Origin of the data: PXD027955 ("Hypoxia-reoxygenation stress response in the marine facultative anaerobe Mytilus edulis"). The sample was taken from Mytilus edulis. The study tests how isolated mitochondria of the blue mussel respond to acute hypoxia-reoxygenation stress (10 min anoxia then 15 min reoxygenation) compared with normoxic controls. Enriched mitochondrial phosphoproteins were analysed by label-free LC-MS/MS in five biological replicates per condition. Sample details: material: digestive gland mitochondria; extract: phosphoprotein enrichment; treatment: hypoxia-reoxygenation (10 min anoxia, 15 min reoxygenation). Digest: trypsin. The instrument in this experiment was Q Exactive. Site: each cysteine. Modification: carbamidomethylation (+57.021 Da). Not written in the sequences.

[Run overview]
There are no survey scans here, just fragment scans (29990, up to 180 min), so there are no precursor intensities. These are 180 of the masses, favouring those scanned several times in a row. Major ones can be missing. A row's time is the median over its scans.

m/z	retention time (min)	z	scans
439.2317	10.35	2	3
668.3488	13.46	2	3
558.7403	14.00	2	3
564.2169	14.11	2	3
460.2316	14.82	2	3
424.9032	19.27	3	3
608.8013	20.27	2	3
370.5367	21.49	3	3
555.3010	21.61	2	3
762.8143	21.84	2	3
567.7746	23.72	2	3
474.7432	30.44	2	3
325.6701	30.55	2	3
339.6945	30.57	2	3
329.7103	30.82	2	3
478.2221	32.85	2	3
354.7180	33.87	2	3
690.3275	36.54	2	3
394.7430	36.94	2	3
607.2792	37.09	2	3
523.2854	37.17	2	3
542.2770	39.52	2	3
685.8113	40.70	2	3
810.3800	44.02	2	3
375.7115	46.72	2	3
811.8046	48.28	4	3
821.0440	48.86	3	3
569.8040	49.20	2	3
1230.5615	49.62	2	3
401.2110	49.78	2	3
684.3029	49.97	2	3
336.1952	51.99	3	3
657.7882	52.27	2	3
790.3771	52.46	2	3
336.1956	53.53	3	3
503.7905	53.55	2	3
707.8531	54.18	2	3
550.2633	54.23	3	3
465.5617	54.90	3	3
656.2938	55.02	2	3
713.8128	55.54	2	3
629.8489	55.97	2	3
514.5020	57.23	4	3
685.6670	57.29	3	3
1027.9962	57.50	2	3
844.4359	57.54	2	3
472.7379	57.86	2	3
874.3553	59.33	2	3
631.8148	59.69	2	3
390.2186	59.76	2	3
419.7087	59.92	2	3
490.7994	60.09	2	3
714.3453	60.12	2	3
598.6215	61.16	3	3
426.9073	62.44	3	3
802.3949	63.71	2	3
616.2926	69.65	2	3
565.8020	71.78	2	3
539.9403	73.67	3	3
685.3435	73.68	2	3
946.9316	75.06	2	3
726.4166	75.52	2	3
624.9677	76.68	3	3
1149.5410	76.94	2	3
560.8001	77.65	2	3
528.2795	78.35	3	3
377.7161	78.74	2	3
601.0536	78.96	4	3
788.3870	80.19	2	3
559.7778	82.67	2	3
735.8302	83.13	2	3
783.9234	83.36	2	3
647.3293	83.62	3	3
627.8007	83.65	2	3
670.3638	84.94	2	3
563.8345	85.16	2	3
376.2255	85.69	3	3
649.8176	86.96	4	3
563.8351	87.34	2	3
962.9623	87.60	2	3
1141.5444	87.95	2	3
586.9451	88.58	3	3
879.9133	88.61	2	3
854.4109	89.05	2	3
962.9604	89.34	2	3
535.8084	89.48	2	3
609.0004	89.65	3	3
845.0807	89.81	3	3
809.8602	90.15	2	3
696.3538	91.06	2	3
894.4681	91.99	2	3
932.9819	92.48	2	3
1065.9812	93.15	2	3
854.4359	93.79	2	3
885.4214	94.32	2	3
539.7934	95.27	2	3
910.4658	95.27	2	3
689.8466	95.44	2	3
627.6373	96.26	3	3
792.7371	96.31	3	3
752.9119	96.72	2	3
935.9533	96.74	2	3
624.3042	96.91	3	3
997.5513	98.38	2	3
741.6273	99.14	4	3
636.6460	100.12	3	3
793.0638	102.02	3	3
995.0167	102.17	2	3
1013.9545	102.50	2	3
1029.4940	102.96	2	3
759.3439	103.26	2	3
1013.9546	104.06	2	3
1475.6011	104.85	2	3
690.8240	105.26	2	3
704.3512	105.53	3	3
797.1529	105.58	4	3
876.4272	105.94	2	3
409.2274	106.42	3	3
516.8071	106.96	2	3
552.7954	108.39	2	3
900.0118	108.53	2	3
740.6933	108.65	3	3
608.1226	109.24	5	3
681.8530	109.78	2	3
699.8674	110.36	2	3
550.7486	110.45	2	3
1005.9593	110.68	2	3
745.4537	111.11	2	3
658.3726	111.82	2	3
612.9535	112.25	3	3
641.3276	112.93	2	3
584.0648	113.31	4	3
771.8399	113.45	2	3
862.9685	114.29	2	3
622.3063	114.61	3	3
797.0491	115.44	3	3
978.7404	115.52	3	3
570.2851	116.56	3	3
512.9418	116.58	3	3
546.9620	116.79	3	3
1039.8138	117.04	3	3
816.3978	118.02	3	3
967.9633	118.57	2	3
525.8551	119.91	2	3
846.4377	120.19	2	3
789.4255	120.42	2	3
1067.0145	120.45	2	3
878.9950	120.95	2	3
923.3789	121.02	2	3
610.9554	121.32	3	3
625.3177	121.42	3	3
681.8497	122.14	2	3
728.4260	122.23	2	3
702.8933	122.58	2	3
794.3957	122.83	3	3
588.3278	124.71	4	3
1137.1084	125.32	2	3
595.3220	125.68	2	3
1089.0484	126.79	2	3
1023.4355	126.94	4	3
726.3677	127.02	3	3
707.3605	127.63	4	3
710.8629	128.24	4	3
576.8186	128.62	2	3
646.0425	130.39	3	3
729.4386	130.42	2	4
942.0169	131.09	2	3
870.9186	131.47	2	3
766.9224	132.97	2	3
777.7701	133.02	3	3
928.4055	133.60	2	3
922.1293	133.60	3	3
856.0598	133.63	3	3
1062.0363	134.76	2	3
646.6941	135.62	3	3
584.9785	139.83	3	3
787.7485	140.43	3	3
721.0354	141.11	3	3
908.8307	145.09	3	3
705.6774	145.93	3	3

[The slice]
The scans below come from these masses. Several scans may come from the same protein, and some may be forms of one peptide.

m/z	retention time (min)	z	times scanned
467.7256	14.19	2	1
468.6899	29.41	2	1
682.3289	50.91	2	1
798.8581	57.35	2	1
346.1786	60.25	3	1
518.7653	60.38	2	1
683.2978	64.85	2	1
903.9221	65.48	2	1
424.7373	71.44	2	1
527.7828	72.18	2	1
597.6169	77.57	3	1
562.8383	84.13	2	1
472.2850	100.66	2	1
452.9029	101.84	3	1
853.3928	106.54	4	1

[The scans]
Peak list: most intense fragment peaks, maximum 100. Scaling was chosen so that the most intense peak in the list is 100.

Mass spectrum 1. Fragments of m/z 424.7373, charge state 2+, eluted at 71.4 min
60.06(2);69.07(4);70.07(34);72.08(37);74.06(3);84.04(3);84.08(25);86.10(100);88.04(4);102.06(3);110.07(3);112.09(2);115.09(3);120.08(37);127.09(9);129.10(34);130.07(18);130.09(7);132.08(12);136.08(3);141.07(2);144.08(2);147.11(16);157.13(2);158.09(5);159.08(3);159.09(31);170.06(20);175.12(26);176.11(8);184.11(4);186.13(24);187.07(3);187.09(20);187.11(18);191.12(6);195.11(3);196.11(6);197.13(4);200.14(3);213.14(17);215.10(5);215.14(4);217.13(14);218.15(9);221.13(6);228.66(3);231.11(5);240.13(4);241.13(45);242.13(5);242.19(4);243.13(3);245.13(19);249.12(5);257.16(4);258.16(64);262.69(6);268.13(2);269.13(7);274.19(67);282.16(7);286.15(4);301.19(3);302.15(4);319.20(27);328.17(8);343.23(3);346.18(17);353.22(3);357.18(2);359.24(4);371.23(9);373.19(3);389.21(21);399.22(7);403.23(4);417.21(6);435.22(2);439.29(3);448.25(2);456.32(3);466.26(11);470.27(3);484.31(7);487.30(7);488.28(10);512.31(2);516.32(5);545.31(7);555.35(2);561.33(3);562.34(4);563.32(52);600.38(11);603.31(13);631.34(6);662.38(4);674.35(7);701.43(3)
Peptide candidates:
#1 WVPFTAK	99%
Fragment annotation: 258.16 -> a2, 563.32 -> y5, 72.08 -> imm V, 120.08 -> imm F, 129.10 -> y1-H2O, 70.07 -> imm P, 159.09 -> imm W, 319.20 -> y3, 84.08 -> imm K-NH3, 346.18 -> internal PFT, 147.11 -> y1, 466.26 -> y4, 218.15 -> y2, 328.17 -> internal PFT-H2O, 545.31 -> y5-H2O, 130.09 -> y1-NH3, 282.16 -> y5++, 662.38 -> y6, 286.15 -> b2, 301.19 -> y3-H2O, 200.14 -> y2-H2O, 74.06 -> imm T, 448.25 -> y4-H2O
Looks chimeric with: IKEILADVDVR, charge 3, m/z 424.25; its peaks: 175.12 -> y1, 242.19 -> b2, 274.19 -> y2, 371.23 -> b3, 389.21 -> y3, 484.31 -> b4, 488.28 -> y4, 603.31 -> y5, 674.35 -> y6

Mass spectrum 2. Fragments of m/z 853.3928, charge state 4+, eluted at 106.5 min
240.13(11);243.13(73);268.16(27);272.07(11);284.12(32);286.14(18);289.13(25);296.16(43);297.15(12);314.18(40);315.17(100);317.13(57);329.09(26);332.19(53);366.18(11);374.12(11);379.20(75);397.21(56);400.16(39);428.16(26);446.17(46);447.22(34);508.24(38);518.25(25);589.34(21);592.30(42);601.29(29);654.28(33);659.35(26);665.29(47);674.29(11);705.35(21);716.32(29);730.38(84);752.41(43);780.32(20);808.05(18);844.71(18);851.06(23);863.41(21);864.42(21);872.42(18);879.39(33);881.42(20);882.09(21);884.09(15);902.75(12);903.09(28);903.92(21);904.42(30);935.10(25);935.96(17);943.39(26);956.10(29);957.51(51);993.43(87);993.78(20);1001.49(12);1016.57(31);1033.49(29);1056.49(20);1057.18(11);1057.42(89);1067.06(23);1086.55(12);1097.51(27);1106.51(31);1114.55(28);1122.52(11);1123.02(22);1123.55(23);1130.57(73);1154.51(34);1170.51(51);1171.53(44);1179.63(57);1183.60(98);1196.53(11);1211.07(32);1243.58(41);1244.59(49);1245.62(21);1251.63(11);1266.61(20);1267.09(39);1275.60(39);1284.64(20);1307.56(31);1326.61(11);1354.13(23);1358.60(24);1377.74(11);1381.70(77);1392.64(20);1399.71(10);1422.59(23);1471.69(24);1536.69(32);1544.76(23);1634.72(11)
Peptide candidates:
#1 ELATECGVELDEEKTAVIDHLNYDM[Oxidation]ADQGK at M+1	99%
Fragment annotation: 315.17 -> y3-NH3, 1057.42 -> y9, 993.43 -> y9-CH4SO, 243.13 -> b2, 317.13 -> internal CGV, 397.21 -> b4-H2O, 332.19 -> y3, 1170.51 -> y10, 665.29 -> y6, 446.17 -> internal ECGV, 296.16 -> b3-H2O, 1243.58 -> y22-CH4SO++, 314.18 -> y3-H2O, 1267.09 -> y22-NH3++, 1275.60 -> y22++, 447.22 -> y4, 1154.51 -> y20++, 654.28 -> y11++, 879.39 -> b16-H2O++, 1211.07 -> y21++, 1106.51 -> y10-CH4SO, 1307.56 -> y11, 904.42 -> y16++ M+1, 601.29 -> y6-CH4SO, 956.10 -> y25+++, 716.32 -> y7-CH4SO, 903.09 -> y24+++ M+1, 943.39 -> y8, 518.25 -> y5, 1358.60 -> y12-CH4SO, 1471.69 -> y13-CH4SO, 1422.59 -> y12, 1123.02 -> y20-CH4SO++ M+1, 903.92 -> y16++, 780.32 -> y7, 1056.49 -> y28+++, 286.14 -> internal GVE, 902.75 -> y24+++, 374.12 -> internal DEE, 366.18 -> internal IDH, 1122.52 -> y20-CH4SO++, 1634.72 -> y14

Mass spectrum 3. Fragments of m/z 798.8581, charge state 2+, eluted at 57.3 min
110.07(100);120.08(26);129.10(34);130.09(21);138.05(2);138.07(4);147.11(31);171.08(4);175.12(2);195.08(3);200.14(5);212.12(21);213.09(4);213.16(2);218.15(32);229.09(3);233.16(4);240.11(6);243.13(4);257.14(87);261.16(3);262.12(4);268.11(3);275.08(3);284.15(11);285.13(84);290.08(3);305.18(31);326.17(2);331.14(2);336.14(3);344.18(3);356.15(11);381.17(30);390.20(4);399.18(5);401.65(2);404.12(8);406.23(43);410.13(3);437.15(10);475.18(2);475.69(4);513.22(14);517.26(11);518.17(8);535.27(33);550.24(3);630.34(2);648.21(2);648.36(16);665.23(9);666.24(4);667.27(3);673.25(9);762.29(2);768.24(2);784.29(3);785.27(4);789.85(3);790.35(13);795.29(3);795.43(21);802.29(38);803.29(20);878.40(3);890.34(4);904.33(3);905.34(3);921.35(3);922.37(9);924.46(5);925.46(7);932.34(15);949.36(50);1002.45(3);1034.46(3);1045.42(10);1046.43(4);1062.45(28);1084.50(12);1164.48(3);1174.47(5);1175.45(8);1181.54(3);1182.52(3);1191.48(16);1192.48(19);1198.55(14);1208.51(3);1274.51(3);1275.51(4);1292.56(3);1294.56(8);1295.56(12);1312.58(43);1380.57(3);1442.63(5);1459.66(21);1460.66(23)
Peptide candidates:
#1 HFNNCEFLETSAK	99%
Fragment annotation: 110.07 -> imm H, 257.14 -> a2, 285.13 -> b2, 949.36 -> b7, 406.23 -> y4, 1312.58 -> y11, 802.29 -> b6, 129.10 -> y1-H2O, 535.27 -> y5, 218.15 -> y2, 305.18 -> y3, 147.11 -> y1, 381.17 -> b3-H2O, 1062.45 -> b8, 120.08 -> imm F, 1460.66 -> y12 M+1, 795.43 -> y7, 130.09 -> y1-NH3, 1459.66 -> y12, 1192.48 -> b9 M+1, 1191.48 -> b9, 648.36 -> y6, 932.34 -> b7-NH3, 1198.55 -> y10, 513.22 -> b4, 790.35 -> p-NH3++, 1084.50 -> y9, 1295.56 -> y11-NH3, 517.26 -> y5-H2O, 437.15 -> internal CEF, 1045.42 -> b8-NH3, 673.25 -> b5, 404.12 -> internal NCE, 1294.56 -> y11-H2O, 518.17 -> internal NNCE, 924.46 -> y8, 1174.47 -> b9-NH3, 200.14 -> y2-H2O, 1442.63 -> y12-NH3, 399.18 -> b3, 262.12 -> internal FN, 390.20 -> internal EFL, 785.27 -> b6-NH3, 1275.51 -> b10-NH3, 243.13 -> internal LE, 233.16 -> internal FL-CO, 789.85 -> p-H2O++, 784.29 -> b6-H2O, 229.09 -> internal NN, 1274.51 -> b10-H2O, 344.18 -> internal LET, 261.16 -> internal FL, 290.08 -> internal CE, 275.08 -> internal NC, 630.34 -> y6-H2O, 475.18 -> b7++, 401.65 -> b6++, 326.17 -> internal LET-H2O

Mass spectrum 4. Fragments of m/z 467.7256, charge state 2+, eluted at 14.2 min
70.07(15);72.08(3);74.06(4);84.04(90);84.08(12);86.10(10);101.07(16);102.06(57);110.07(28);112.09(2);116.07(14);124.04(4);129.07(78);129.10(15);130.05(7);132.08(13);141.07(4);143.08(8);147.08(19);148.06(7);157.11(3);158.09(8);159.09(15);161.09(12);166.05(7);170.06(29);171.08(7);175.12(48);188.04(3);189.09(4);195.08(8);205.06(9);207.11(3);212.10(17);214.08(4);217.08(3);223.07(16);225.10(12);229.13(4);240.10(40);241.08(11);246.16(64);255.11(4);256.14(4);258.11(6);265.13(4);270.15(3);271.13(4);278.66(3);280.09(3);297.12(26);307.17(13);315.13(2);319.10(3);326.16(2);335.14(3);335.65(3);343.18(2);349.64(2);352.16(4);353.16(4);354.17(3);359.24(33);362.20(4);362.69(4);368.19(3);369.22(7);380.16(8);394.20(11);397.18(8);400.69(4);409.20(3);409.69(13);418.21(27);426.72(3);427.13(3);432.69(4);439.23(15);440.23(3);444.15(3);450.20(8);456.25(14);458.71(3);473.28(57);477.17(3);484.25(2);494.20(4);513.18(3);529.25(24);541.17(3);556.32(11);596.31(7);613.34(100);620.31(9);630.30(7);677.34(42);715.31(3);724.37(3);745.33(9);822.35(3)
Peptide candidates:
#1 EQGM[Oxidation]NLAR	99%
Fragment annotation: 613.34 -> y6-CH4SO, 84.04 -> imm E-H2O, 246.16 -> y2, 473.28 -> y4, 102.06 -> a1, 175.12 -> y1, 677.34 -> y6, 240.10 -> b2-H2O, 359.24 -> y3, 297.12 -> b3-H2O, 101.07 -> imm Q, 456.25 -> y4-NH3, 556.32 -> y5-CH4SO, 241.08 -> b2-NH3, 86.10 -> imm L/I, 620.31 -> y5, 158.09 -> y1-NH3, 258.11 -> b2, 229.13 -> y2-NH3, 444.15 -> b4-H2O, 157.11 -> y1-H2O, 319.10 -> internal GM[Oxidation]N, 315.13 -> b3, 112.09 -> imm R-NH3

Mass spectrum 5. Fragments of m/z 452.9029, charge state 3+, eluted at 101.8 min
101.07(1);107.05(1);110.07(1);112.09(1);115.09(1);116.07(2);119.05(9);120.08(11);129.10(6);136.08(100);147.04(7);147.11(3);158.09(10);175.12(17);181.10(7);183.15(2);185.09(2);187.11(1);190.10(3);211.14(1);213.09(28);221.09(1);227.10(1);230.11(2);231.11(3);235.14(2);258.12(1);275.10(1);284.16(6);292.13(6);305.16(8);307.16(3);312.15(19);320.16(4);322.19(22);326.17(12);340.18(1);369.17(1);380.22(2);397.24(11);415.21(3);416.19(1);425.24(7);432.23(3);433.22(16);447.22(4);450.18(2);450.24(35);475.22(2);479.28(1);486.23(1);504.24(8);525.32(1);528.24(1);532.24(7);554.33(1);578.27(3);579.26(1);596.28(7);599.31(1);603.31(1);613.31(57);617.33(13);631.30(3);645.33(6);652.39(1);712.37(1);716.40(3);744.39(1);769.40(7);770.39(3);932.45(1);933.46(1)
Peptide candidates:
#1 LPDVYGVYQFR	99%
Fragment annotation: 136.08 -> imm Y, 613.31 -> y4, 450.24 -> y3, 213.09 -> internal PD, 322.19 -> y2, 312.15 -> internal PDV, 175.12 -> y1, 433.22 -> y3-NH3, 617.33 -> a6, 326.17 -> b3, 397.24 -> a4, 120.08 -> imm F, 158.09 -> y1-NH3, 305.16 -> y2-NH3, 532.24 -> internal PDVYG, 425.24 -> b4, 769.40 -> y6, 596.28 -> y4-NH3, 292.13 -> internal YQ, 645.33 -> b6, 447.22 -> p-NH3+++, 320.16 -> internal VYG, 432.23 -> y3-H2O, 415.21 -> y10+++, 716.40 -> a7, 307.16 -> y4++, 631.30 -> internal PDVYGV, 475.22 -> internal PDVY, 185.09 -> internal PD-CO, 183.15 -> a2, 712.37 -> y5, 221.09 -> internal YG, 112.09 -> imm R-NH3, 101.07 -> imm Q, 211.14 -> b2, 744.39 -> b7

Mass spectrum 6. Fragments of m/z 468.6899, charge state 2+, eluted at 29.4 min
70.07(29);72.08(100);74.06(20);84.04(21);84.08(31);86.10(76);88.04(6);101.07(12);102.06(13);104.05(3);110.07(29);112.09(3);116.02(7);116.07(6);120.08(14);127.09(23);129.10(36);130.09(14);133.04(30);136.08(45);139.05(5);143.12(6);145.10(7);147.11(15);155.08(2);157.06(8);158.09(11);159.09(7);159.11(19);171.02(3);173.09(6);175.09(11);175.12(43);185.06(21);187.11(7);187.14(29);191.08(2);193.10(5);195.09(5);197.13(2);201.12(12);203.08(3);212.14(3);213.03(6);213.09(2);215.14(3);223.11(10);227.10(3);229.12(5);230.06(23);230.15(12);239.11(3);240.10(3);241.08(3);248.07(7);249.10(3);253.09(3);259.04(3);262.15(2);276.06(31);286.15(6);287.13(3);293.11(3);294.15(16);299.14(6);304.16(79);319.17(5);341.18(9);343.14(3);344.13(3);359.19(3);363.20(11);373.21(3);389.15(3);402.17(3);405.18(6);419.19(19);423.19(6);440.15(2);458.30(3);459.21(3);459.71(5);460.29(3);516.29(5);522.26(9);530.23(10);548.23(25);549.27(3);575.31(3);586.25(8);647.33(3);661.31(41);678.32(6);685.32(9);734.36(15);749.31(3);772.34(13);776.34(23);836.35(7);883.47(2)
Peptide candidates:
#1 CDLEDER	99%
Fragment annotation: 304.16 -> y2, 86.10 -> imm L/I, 175.12 -> y1, 661.31 -> y5, 276.06 -> b2, 133.04 -> a1, 548.23 -> y4, 776.34 -> y6, 84.04 -> imm E-H2O, 419.19 -> y3, 102.06 -> imm E, 158.09 -> y1-NH3, 248.07 -> a2, 88.04 -> imm D, 286.15 -> y2-H2O, 112.09 -> imm R-NH3, 389.15 -> b3, 287.13 -> y2-NH3

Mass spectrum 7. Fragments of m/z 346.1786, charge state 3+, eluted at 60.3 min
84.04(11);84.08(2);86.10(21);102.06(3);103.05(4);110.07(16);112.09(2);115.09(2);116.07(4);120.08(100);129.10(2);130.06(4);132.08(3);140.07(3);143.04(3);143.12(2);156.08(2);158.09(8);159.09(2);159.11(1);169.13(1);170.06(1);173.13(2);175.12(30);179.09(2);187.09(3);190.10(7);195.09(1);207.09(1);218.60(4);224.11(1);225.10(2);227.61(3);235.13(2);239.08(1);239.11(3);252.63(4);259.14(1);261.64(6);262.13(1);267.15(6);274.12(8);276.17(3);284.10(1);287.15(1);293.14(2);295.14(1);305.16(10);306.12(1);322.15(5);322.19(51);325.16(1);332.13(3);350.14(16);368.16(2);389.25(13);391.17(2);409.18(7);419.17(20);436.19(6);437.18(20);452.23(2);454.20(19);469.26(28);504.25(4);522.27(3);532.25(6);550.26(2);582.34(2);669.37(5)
Peptide candidates:
#1 ETHSIFFR	98%
Fragment annotation: 120.08 -> imm F, 322.19 -> y2, 175.12 -> y1, 469.26 -> y3, 86.10 -> imm L/I, 437.18 -> b4-H2O, 110.07 -> imm H, 350.14 -> b3-H2O, 84.04 -> imm E-H2O, 305.16 -> y2-NH3, 158.09 -> y1-NH3, 267.15 -> internal FF-CO, 669.37 -> y5, 239.11 -> internal TH, 102.06 -> a1, 225.10 -> internal HS, 550.26 -> b5-H2O, 235.13 -> y3++, 112.09 -> imm R-NH3, 452.23 -> y3-NH3, 368.16 -> b3, 582.34 -> y4, 207.09 -> internal HS-H2O, 295.14 -> internal FF

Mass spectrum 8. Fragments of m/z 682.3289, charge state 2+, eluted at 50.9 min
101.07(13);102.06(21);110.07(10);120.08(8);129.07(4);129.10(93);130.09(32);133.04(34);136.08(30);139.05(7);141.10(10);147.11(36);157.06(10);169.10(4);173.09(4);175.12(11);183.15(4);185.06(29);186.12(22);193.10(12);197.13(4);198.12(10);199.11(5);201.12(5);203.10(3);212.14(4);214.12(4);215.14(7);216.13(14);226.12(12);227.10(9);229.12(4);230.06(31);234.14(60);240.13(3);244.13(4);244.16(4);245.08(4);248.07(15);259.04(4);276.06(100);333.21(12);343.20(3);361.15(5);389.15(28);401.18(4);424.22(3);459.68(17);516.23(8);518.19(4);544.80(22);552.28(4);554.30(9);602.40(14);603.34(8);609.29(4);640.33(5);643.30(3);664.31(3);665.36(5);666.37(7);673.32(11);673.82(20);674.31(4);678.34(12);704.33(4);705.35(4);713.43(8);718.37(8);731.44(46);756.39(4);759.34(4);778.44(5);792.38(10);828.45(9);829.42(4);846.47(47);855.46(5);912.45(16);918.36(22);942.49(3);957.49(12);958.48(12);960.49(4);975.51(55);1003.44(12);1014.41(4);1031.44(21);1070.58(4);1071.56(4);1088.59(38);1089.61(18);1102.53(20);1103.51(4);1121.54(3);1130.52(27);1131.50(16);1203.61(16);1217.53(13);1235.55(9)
Compared with scan 6, the neutral mass is about 427.28 Da heavier. Shared peaks include that scan's b2 and b3. Shifted by that mass: that scan's y1 to 602.40 (y5 here), y2 to 731.44 (y6 here), y3 to 846.47 (y7 here), y4 to 975.51 (y8 here), y5 to 1088.59 (y9 here).
Peptide candidates:
#1 CDLEDERIVSK	99%
Fragment annotation: 276.06 -> b2, 129.10 -> y1-H2O, 234.14 -> y2, 975.51 -> y8, 846.47 -> y7, 731.44 -> y6, 1088.59 -> y9, 147.11 -> y1, 133.04 -> a1, 130.09 -> y1-NH3, 389.15 -> b3, 1130.52 -> b9, 918.36 -> b7, 544.80 -> y9++, 102.06 -> imm E, 1031.44 -> b8, 673.82 -> p-NH3++, 459.68 -> b7++, 1203.61 -> y10, 248.07 -> a2, 602.40 -> y5, 216.13 -> y2-H2O, 957.49 -> y8-H2O, 333.21 -> y3, 958.48 -> y8-NH3, 673.32 -> p-H2O++, 828.45 -> y7-H2O, 516.23 -> b8++, 713.43 -> y6-H2O, 361.15 -> a3, 201.12 -> internal DL-CO, 229.12 -> internal DL, 518.19 -> b4, 1070.58 -> y9-H2O, 1071.56 -> y9-NH3, 401.18 -> internal DER, 245.08 -> internal ED

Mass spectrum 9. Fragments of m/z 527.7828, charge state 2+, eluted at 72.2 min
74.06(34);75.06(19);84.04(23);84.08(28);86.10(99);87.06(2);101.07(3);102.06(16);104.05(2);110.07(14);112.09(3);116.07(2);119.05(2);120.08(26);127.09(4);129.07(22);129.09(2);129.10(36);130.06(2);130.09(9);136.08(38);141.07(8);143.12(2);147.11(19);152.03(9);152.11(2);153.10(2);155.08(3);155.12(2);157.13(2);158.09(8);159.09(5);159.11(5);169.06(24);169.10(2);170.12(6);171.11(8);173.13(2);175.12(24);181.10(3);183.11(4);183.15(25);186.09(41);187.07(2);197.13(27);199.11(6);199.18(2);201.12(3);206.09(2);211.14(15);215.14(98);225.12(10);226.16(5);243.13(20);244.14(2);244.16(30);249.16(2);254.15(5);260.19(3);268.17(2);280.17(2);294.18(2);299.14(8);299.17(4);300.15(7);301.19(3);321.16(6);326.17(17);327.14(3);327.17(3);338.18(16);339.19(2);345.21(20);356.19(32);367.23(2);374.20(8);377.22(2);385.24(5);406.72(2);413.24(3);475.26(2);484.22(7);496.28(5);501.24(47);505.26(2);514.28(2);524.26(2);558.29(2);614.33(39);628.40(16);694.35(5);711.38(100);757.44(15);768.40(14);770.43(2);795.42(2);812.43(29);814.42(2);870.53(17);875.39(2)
Peptide candidates:
#1 EITPLYYR	99%
Fragment annotation: 711.38 -> y5, 86.10 -> imm L/I, 215.14 -> a2, 501.24 -> y3, 614.33 -> y4, 136.08 -> imm Y, 74.06 -> imm T, 356.19 -> y5++, 812.43 -> y6, 183.15 -> internal PL-CO, 175.12 -> y1, 84.04 -> imm E-H2O, 243.13 -> b2, 326.17 -> b3-H2O, 102.06 -> a1, 338.18 -> y2, 211.14 -> internal PL, 225.12 -> b2-H2O, 158.09 -> y1-NH3, 299.14 -> internal YY-CO, 374.20 -> internal PLY, 171.11 -> internal TP-CO, 484.22 -> y3-NH3, 321.16 -> y2-NH3, 199.11 -> internal TP, 694.35 -> y5-NH3, 327.14 -> internal YY, 181.10 -> internal TP-H2O, 112.09 -> imm R-NH3, 475.26 -> internal TPLY, 406.72 -> y6++

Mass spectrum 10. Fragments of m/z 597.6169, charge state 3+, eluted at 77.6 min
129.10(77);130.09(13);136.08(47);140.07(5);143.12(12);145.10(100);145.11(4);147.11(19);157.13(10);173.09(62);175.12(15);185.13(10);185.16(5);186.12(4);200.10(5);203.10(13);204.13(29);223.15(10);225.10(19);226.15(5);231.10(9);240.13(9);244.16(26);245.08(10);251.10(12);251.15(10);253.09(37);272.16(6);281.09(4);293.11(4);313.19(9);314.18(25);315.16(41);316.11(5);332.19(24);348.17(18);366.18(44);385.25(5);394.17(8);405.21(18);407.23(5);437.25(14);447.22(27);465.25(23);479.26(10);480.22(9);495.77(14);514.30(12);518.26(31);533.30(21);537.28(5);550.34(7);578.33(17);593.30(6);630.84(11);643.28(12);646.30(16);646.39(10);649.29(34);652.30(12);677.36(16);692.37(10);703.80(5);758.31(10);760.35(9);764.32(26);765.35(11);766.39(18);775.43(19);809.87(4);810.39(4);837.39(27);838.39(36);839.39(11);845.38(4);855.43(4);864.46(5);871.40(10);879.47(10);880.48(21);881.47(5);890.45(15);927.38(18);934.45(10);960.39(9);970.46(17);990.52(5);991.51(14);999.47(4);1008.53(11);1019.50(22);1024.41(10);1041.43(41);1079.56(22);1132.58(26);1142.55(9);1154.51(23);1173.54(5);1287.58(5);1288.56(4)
Peptide candidates:
#1 TAVIDHLNYDMADQGK	99%
Fragment annotation: 145.10 -> a2, 129.10 -> y1-H2O, 173.09 -> b2, 136.08 -> imm Y, 366.18 -> internal IDH, 315.16 -> y3-NH3, 1041.43 -> y9, 649.29 -> y6, 518.26 -> y5, 204.13 -> y2, 447.22 -> y4, 764.32 -> y7, 244.16 -> a3, 314.18 -> y3-H2O, 332.19 -> y3, 1154.51 -> y10, 465.25 -> internal VIDH, 147.11 -> y1, 927.38 -> y8, 130.09 -> y1-NH3, 479.26 -> internal IDHL, 1024.41 -> y9-NH3, 1142.55 -> b10, 480.22 -> internal DHLN, 760.35 -> y13++, 272.16 -> b3, 703.80 -> y12++, 864.46 -> b8, 809.87 -> y14++, 186.12 -> y2-H2O

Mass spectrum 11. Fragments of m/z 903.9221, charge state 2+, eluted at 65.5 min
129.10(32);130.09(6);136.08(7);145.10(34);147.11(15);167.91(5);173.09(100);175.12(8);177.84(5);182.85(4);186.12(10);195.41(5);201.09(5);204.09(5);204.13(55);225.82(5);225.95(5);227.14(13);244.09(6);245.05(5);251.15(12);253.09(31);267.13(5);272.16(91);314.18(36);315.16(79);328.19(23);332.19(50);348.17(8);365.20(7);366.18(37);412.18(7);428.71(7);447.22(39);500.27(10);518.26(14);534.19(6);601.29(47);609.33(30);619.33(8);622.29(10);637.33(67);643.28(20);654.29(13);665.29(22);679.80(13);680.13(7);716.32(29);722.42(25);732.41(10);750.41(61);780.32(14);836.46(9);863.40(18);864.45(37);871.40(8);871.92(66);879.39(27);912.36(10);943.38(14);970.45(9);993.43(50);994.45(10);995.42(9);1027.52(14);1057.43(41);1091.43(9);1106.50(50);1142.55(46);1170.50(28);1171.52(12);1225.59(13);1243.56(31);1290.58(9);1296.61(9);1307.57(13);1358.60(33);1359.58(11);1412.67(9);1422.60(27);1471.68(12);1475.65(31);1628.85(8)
Relative to scan 10, this peptide measures about 16.00 Da heavier. Recurring here: that scan's b3, b8, b10, y1, y2, y3, y4 and y5. Moved by the same mass: that scan's y6 to 665.29, y7 to 780.32, y8 to 943.38, y9 to 1057.43, y10 to 1170.50.
Peptide candidates:
#1 TAVIDHLNYDM[Oxidation]ADQGK	99%
Fragment annotation: 173.09 -> b2, 272.16 -> b3, 315.16 -> y3-NH3, 637.33 -> b6, 871.92 -> p-CH4SO++, 750.41 -> b7, 204.13 -> y2, 332.19 -> y3, 993.43 -> y9-CH4SO, 601.29 -> y6-CH4SO, 1142.55 -> b10, 1057.43 -> y9, 447.22 -> y4, 864.45 -> b8, 366.18 -> internal IDH, 314.18 -> y3-H2O, 145.10 -> a2, 1358.60 -> y12-CH4SO, 129.10 -> y1-H2O, 1243.56 -> y11-CH4SO, 253.09 -> internal DH, 1475.65 -> b13, 609.33 -> a6, 716.32 -> y7-CH4SO, 1170.50 -> y10, 879.39 -> y8-CH4SO, 1422.60 -> y12, 722.42 -> a7, 328.19 -> internal VID, 665.29 -> y6, 147.11 -> y1, 943.38 -> y8, 518.26 -> y5, 1027.52 -> b9, 780.32 -> y7, 1307.57 -> y11, 654.29 -> y11++, 1225.59 -> b11-CH4SO, 251.15 -> internal HL, 1471.68 -> y13-CH4SO, 622.29 -> y11-CH4SO++, 186.12 -> y2-H2O, 732.41 -> b7-H2O, 500.27 -> b5, 836.46 -> a8, 619.33 -> b6-H2O, 365.20 -> internal HLN, 136.08 -> imm Y, 130.09 -> y1-NH3, 244.09 -> internal DQ

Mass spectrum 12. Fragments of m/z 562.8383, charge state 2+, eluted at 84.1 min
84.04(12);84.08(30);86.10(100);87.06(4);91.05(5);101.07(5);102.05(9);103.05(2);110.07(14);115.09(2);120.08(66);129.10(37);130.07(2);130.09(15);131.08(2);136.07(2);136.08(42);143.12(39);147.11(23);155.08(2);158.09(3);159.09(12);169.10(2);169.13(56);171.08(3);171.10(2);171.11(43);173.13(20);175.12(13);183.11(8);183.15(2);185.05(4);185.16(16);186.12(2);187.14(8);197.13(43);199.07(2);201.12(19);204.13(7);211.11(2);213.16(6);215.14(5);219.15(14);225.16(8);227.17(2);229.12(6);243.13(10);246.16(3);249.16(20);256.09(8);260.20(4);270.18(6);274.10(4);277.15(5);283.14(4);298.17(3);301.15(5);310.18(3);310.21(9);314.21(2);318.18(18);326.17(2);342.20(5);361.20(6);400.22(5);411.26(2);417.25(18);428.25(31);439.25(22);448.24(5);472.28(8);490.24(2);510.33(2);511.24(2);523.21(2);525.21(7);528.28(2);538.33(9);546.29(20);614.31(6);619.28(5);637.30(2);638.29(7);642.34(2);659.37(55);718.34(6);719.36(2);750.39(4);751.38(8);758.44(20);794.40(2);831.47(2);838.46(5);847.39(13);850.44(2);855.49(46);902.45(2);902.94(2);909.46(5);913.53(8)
Peptide candidates:
#1 GLVPVIEVNGK	99%
Fragment annotation: 86.10 -> imm L/I, 659.37 -> y6, 855.49 -> y8, 171.11 -> b2, 143.12 -> a2, 129.10 -> y1-H2O, 428.25 -> y8++, 84.08 -> imm K-NH3, 147.11 -> y1, 439.25 -> internal PVIE, 546.29 -> y5, 758.44 -> y7, 417.25 -> y4, 318.18 -> y3, 130.09 -> y1-NH3, 84.04 -> imm E-H2O, 310.21 -> internal LVP, 538.33 -> internal PVIEV, 102.05 -> imm E, 204.13 -> y2, 270.18 -> b3, 400.22 -> y4-NH3, 301.15 -> y3-NH3, 342.20 -> internal VIE, 838.46 -> y8-NH3, 87.06 -> imm N, 528.28 -> y5-H2O, 642.34 -> y6-NH3, 186.12 -> y2-H2O

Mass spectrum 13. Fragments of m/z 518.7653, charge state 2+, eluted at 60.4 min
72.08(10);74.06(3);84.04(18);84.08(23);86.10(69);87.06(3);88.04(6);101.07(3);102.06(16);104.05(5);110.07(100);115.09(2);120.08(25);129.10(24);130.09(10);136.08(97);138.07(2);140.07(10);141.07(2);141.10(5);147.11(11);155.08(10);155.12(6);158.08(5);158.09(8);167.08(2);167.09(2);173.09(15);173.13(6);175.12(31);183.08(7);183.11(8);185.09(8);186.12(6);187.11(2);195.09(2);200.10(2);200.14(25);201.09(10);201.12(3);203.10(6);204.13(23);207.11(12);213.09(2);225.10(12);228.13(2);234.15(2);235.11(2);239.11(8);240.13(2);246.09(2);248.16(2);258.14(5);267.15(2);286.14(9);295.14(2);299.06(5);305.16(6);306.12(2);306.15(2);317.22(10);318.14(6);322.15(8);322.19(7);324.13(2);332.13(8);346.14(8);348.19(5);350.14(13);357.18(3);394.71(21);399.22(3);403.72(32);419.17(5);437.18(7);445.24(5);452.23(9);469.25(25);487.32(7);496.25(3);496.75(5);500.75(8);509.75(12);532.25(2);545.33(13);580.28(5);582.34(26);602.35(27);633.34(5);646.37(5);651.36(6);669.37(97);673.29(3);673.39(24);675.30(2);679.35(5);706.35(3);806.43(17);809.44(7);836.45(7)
Same neutral mass as scan 7, at another charge and at about the same time. Shared peaks include scan 7's y1, y2, y3, y4 and y5.
Peptide candidates:
#1 ETHSIFFR	99%
Fragment annotation: 110.07 -> imm H, 669.37 -> y5, 86.10 -> imm L/I, 403.72 -> y6++, 175.12 -> y1, 582.34 -> y4, 469.25 -> y3, 120.08 -> imm F, 394.71 -> y6-H2O++, 84.04 -> imm E-H2O, 806.43 -> y6, 102.06 -> a1, 350.14 -> b3-H2O, 225.10 -> internal HS, 509.75 -> p-H2O++, 452.23 -> y3-NH3, 239.11 -> internal TH, 158.09 -> y1-NH3, 183.11 -> internal SI-H2O, 437.18 -> b4-H2O, 322.19 -> y2, 651.36 -> y5-H2O, 203.10 -> a2, 305.16 -> y2-NH3, 173.13 -> internal SI-CO, 445.24 -> y7-H2O++, 348.19 -> internal SIF, 74.06 -> imm T, 201.12 -> internal SI, 267.15 -> internal FF-CO, 213.09 -> b2-H2O, 295.14 -> internal FF

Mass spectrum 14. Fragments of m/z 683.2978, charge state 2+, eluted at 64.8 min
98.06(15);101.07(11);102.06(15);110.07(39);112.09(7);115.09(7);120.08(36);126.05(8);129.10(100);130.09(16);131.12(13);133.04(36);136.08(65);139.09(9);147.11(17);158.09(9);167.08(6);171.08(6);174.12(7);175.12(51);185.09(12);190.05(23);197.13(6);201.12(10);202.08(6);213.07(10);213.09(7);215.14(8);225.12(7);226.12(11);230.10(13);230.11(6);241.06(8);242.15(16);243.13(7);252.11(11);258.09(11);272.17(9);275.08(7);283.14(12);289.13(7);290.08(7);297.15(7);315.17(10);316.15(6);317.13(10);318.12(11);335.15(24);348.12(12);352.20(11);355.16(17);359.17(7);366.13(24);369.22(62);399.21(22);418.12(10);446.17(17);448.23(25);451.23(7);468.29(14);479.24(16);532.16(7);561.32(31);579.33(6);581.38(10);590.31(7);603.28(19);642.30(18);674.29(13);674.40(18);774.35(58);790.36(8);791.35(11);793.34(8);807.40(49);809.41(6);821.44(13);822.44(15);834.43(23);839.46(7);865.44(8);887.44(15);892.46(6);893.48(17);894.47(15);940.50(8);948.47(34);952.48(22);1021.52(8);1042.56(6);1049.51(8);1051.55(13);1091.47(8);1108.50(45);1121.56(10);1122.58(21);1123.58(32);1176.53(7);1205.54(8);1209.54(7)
Peptide candidates:
#1 CPCNCLLICR	99%
Fragment annotation: 175.12 -> y1, 1108.50 -> y8, 133.04 -> a1, 948.47 -> y7, 561.32 -> y4, 448.23 -> y3, 335.15 -> y2, 834.43 -> y6, 603.28 -> y9++, 674.40 -> y5, 230.10 -> a2, 674.29 -> p-H2O++, 258.09 -> b2, 318.12 -> y2-NH3, 418.12 -> b3, 158.09 -> y1-NH3, 1091.47 -> y8-NH3, 532.16 -> b4, 112.09 -> imm R-NH3

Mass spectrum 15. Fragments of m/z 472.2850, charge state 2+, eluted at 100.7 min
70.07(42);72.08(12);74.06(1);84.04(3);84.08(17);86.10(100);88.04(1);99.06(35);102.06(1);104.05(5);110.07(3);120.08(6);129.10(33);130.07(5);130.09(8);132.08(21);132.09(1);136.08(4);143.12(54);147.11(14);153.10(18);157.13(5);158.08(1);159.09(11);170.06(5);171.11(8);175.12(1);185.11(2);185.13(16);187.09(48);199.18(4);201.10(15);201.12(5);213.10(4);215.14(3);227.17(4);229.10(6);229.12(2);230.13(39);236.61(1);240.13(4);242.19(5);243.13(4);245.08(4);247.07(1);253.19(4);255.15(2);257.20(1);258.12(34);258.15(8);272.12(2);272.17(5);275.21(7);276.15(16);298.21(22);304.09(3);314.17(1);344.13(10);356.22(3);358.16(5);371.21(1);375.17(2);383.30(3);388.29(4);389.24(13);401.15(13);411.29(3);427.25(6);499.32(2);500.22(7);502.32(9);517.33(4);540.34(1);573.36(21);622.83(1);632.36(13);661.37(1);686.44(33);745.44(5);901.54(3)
Peptide candidates:
#1 AWIALLEK	99%
Fragment annotation: 86.10 -> imm L/I, 230.13 -> a2, 258.12 -> b2, 129.10 -> y1-H2O, 686.44 -> y6, 298.21 -> internal IAL, 573.36 -> y5, 84.08 -> imm K-NH3, 276.15 -> y2, 147.11 -> y1, 389.24 -> y3, 159.09 -> imm W, 502.32 -> y4, 130.09 -> y1-NH3, 258.15 -> y2-H2O, 427.25 -> internal ALLE, 411.29 -> internal IALL, 84.04 -> imm E-H2O, 356.22 -> internal LLE, 371.21 -> b3, 102.06 -> imm E
Looks chimeric with: GLPMDGVIDELKK, charge 3, m/z 472.26; its peaks: 171.11 -> b2, 275.21 -> y2, 388.29 -> y3, 517.33 -> y4, 632.36 -> y5, 745.44 -> y6, 901.54 -> y8

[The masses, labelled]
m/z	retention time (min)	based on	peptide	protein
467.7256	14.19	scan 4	EQGM[Oxidation]NLAR	small monomeric GTPase (A0A8S3RT08)
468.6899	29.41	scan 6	CDLEDER	small monomeric GTPase (A0A8S3RT08)
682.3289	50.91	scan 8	CDLEDERIVSK	small monomeric GTPase (A0A8S3RT08)
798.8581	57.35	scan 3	HFNNCEFLETSAK	small monomeric GTPase (A0A8S3RT08)
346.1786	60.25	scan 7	ETHSIFFR	Dolichyl-diphosphooligosaccharide--protein glycosyltransferase 48 kDa subunit (A0A8S3T8M1)
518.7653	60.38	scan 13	ETHSIFFR	Dolichyl-diphosphooligosaccharide--protein glycosyltransferase 48 kDa subunit (A0A8S3T8M1)
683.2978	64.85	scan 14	CPCNCLLICR	Phosphatidylinositol-4,5-bisphosphate 4-phosphatase (A0A8S3RZQ3)
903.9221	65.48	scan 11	TAVIDHLNYDM[Oxidation]ADQGK	Dolichyl-diphosphooligosaccharide--protein glycosyltransferase 48 kDa subunit (A0A8S3T8M1)
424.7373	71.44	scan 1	WVPFTAK	Dolichyl-diphosphooligosaccharide--protein glycosyltransferase 48 kDa subunit (A0A8S3T8M1)
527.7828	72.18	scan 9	EITPLYYR	Uncharacterized protein (A0A8S3TGR2)
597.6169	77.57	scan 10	TAVIDHLNYDMADQGK	Dolichyl-diphosphooligosaccharide--protein glycosyltransferase 48 kDa subunit (A0A8S3T8M1)
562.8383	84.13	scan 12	GLVPVIEVNGK	Uncharacterized protein (A0A8S3TGR2)
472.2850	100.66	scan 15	AWIALLEK	Uncharacterized protein (A0A8S3TGR2)
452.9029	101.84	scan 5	LPDVYGVYQFR	Dolichyl-diphosphooligosaccharide--protein glycosyltransferase 48 kDa subunit (A0A8S3T8M1)
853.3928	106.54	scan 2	ELATECGVELDEEKTAVIDHLNYDM[Oxidation]ADQGK at M+1	Dolichyl-diphosphooligosaccharide--protein glycosyltransferase 48 kDa subunit (A0A8S3T8M1)

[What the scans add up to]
- Scans 1, 2, 5, 7, 10, 11 and 13: 5 peptides of Dolichyl-diphosphooligosaccharide--protein glycosyltransferase 48 kDa subunit (MEDL_40754, A0A8S3T8M1). These scans cover residues 38-45, 120-149, 324-330 and 360-370 of its 437 residues.
- Scans 3, 4, 6 and 8: 4 peptides of small monomeric GTPase (MEDL_24132, A0A8S3RT08). These scans cover residues 118-149 of its 184 residues.
- Scans 9, 12 and 15: 3 peptides of Uncharacterized protein (MEDL_41249, A0A8S3TGR2). These scans cover residues 1372-1379, 1405-1415 and 1458-1465 of its 1580 residues.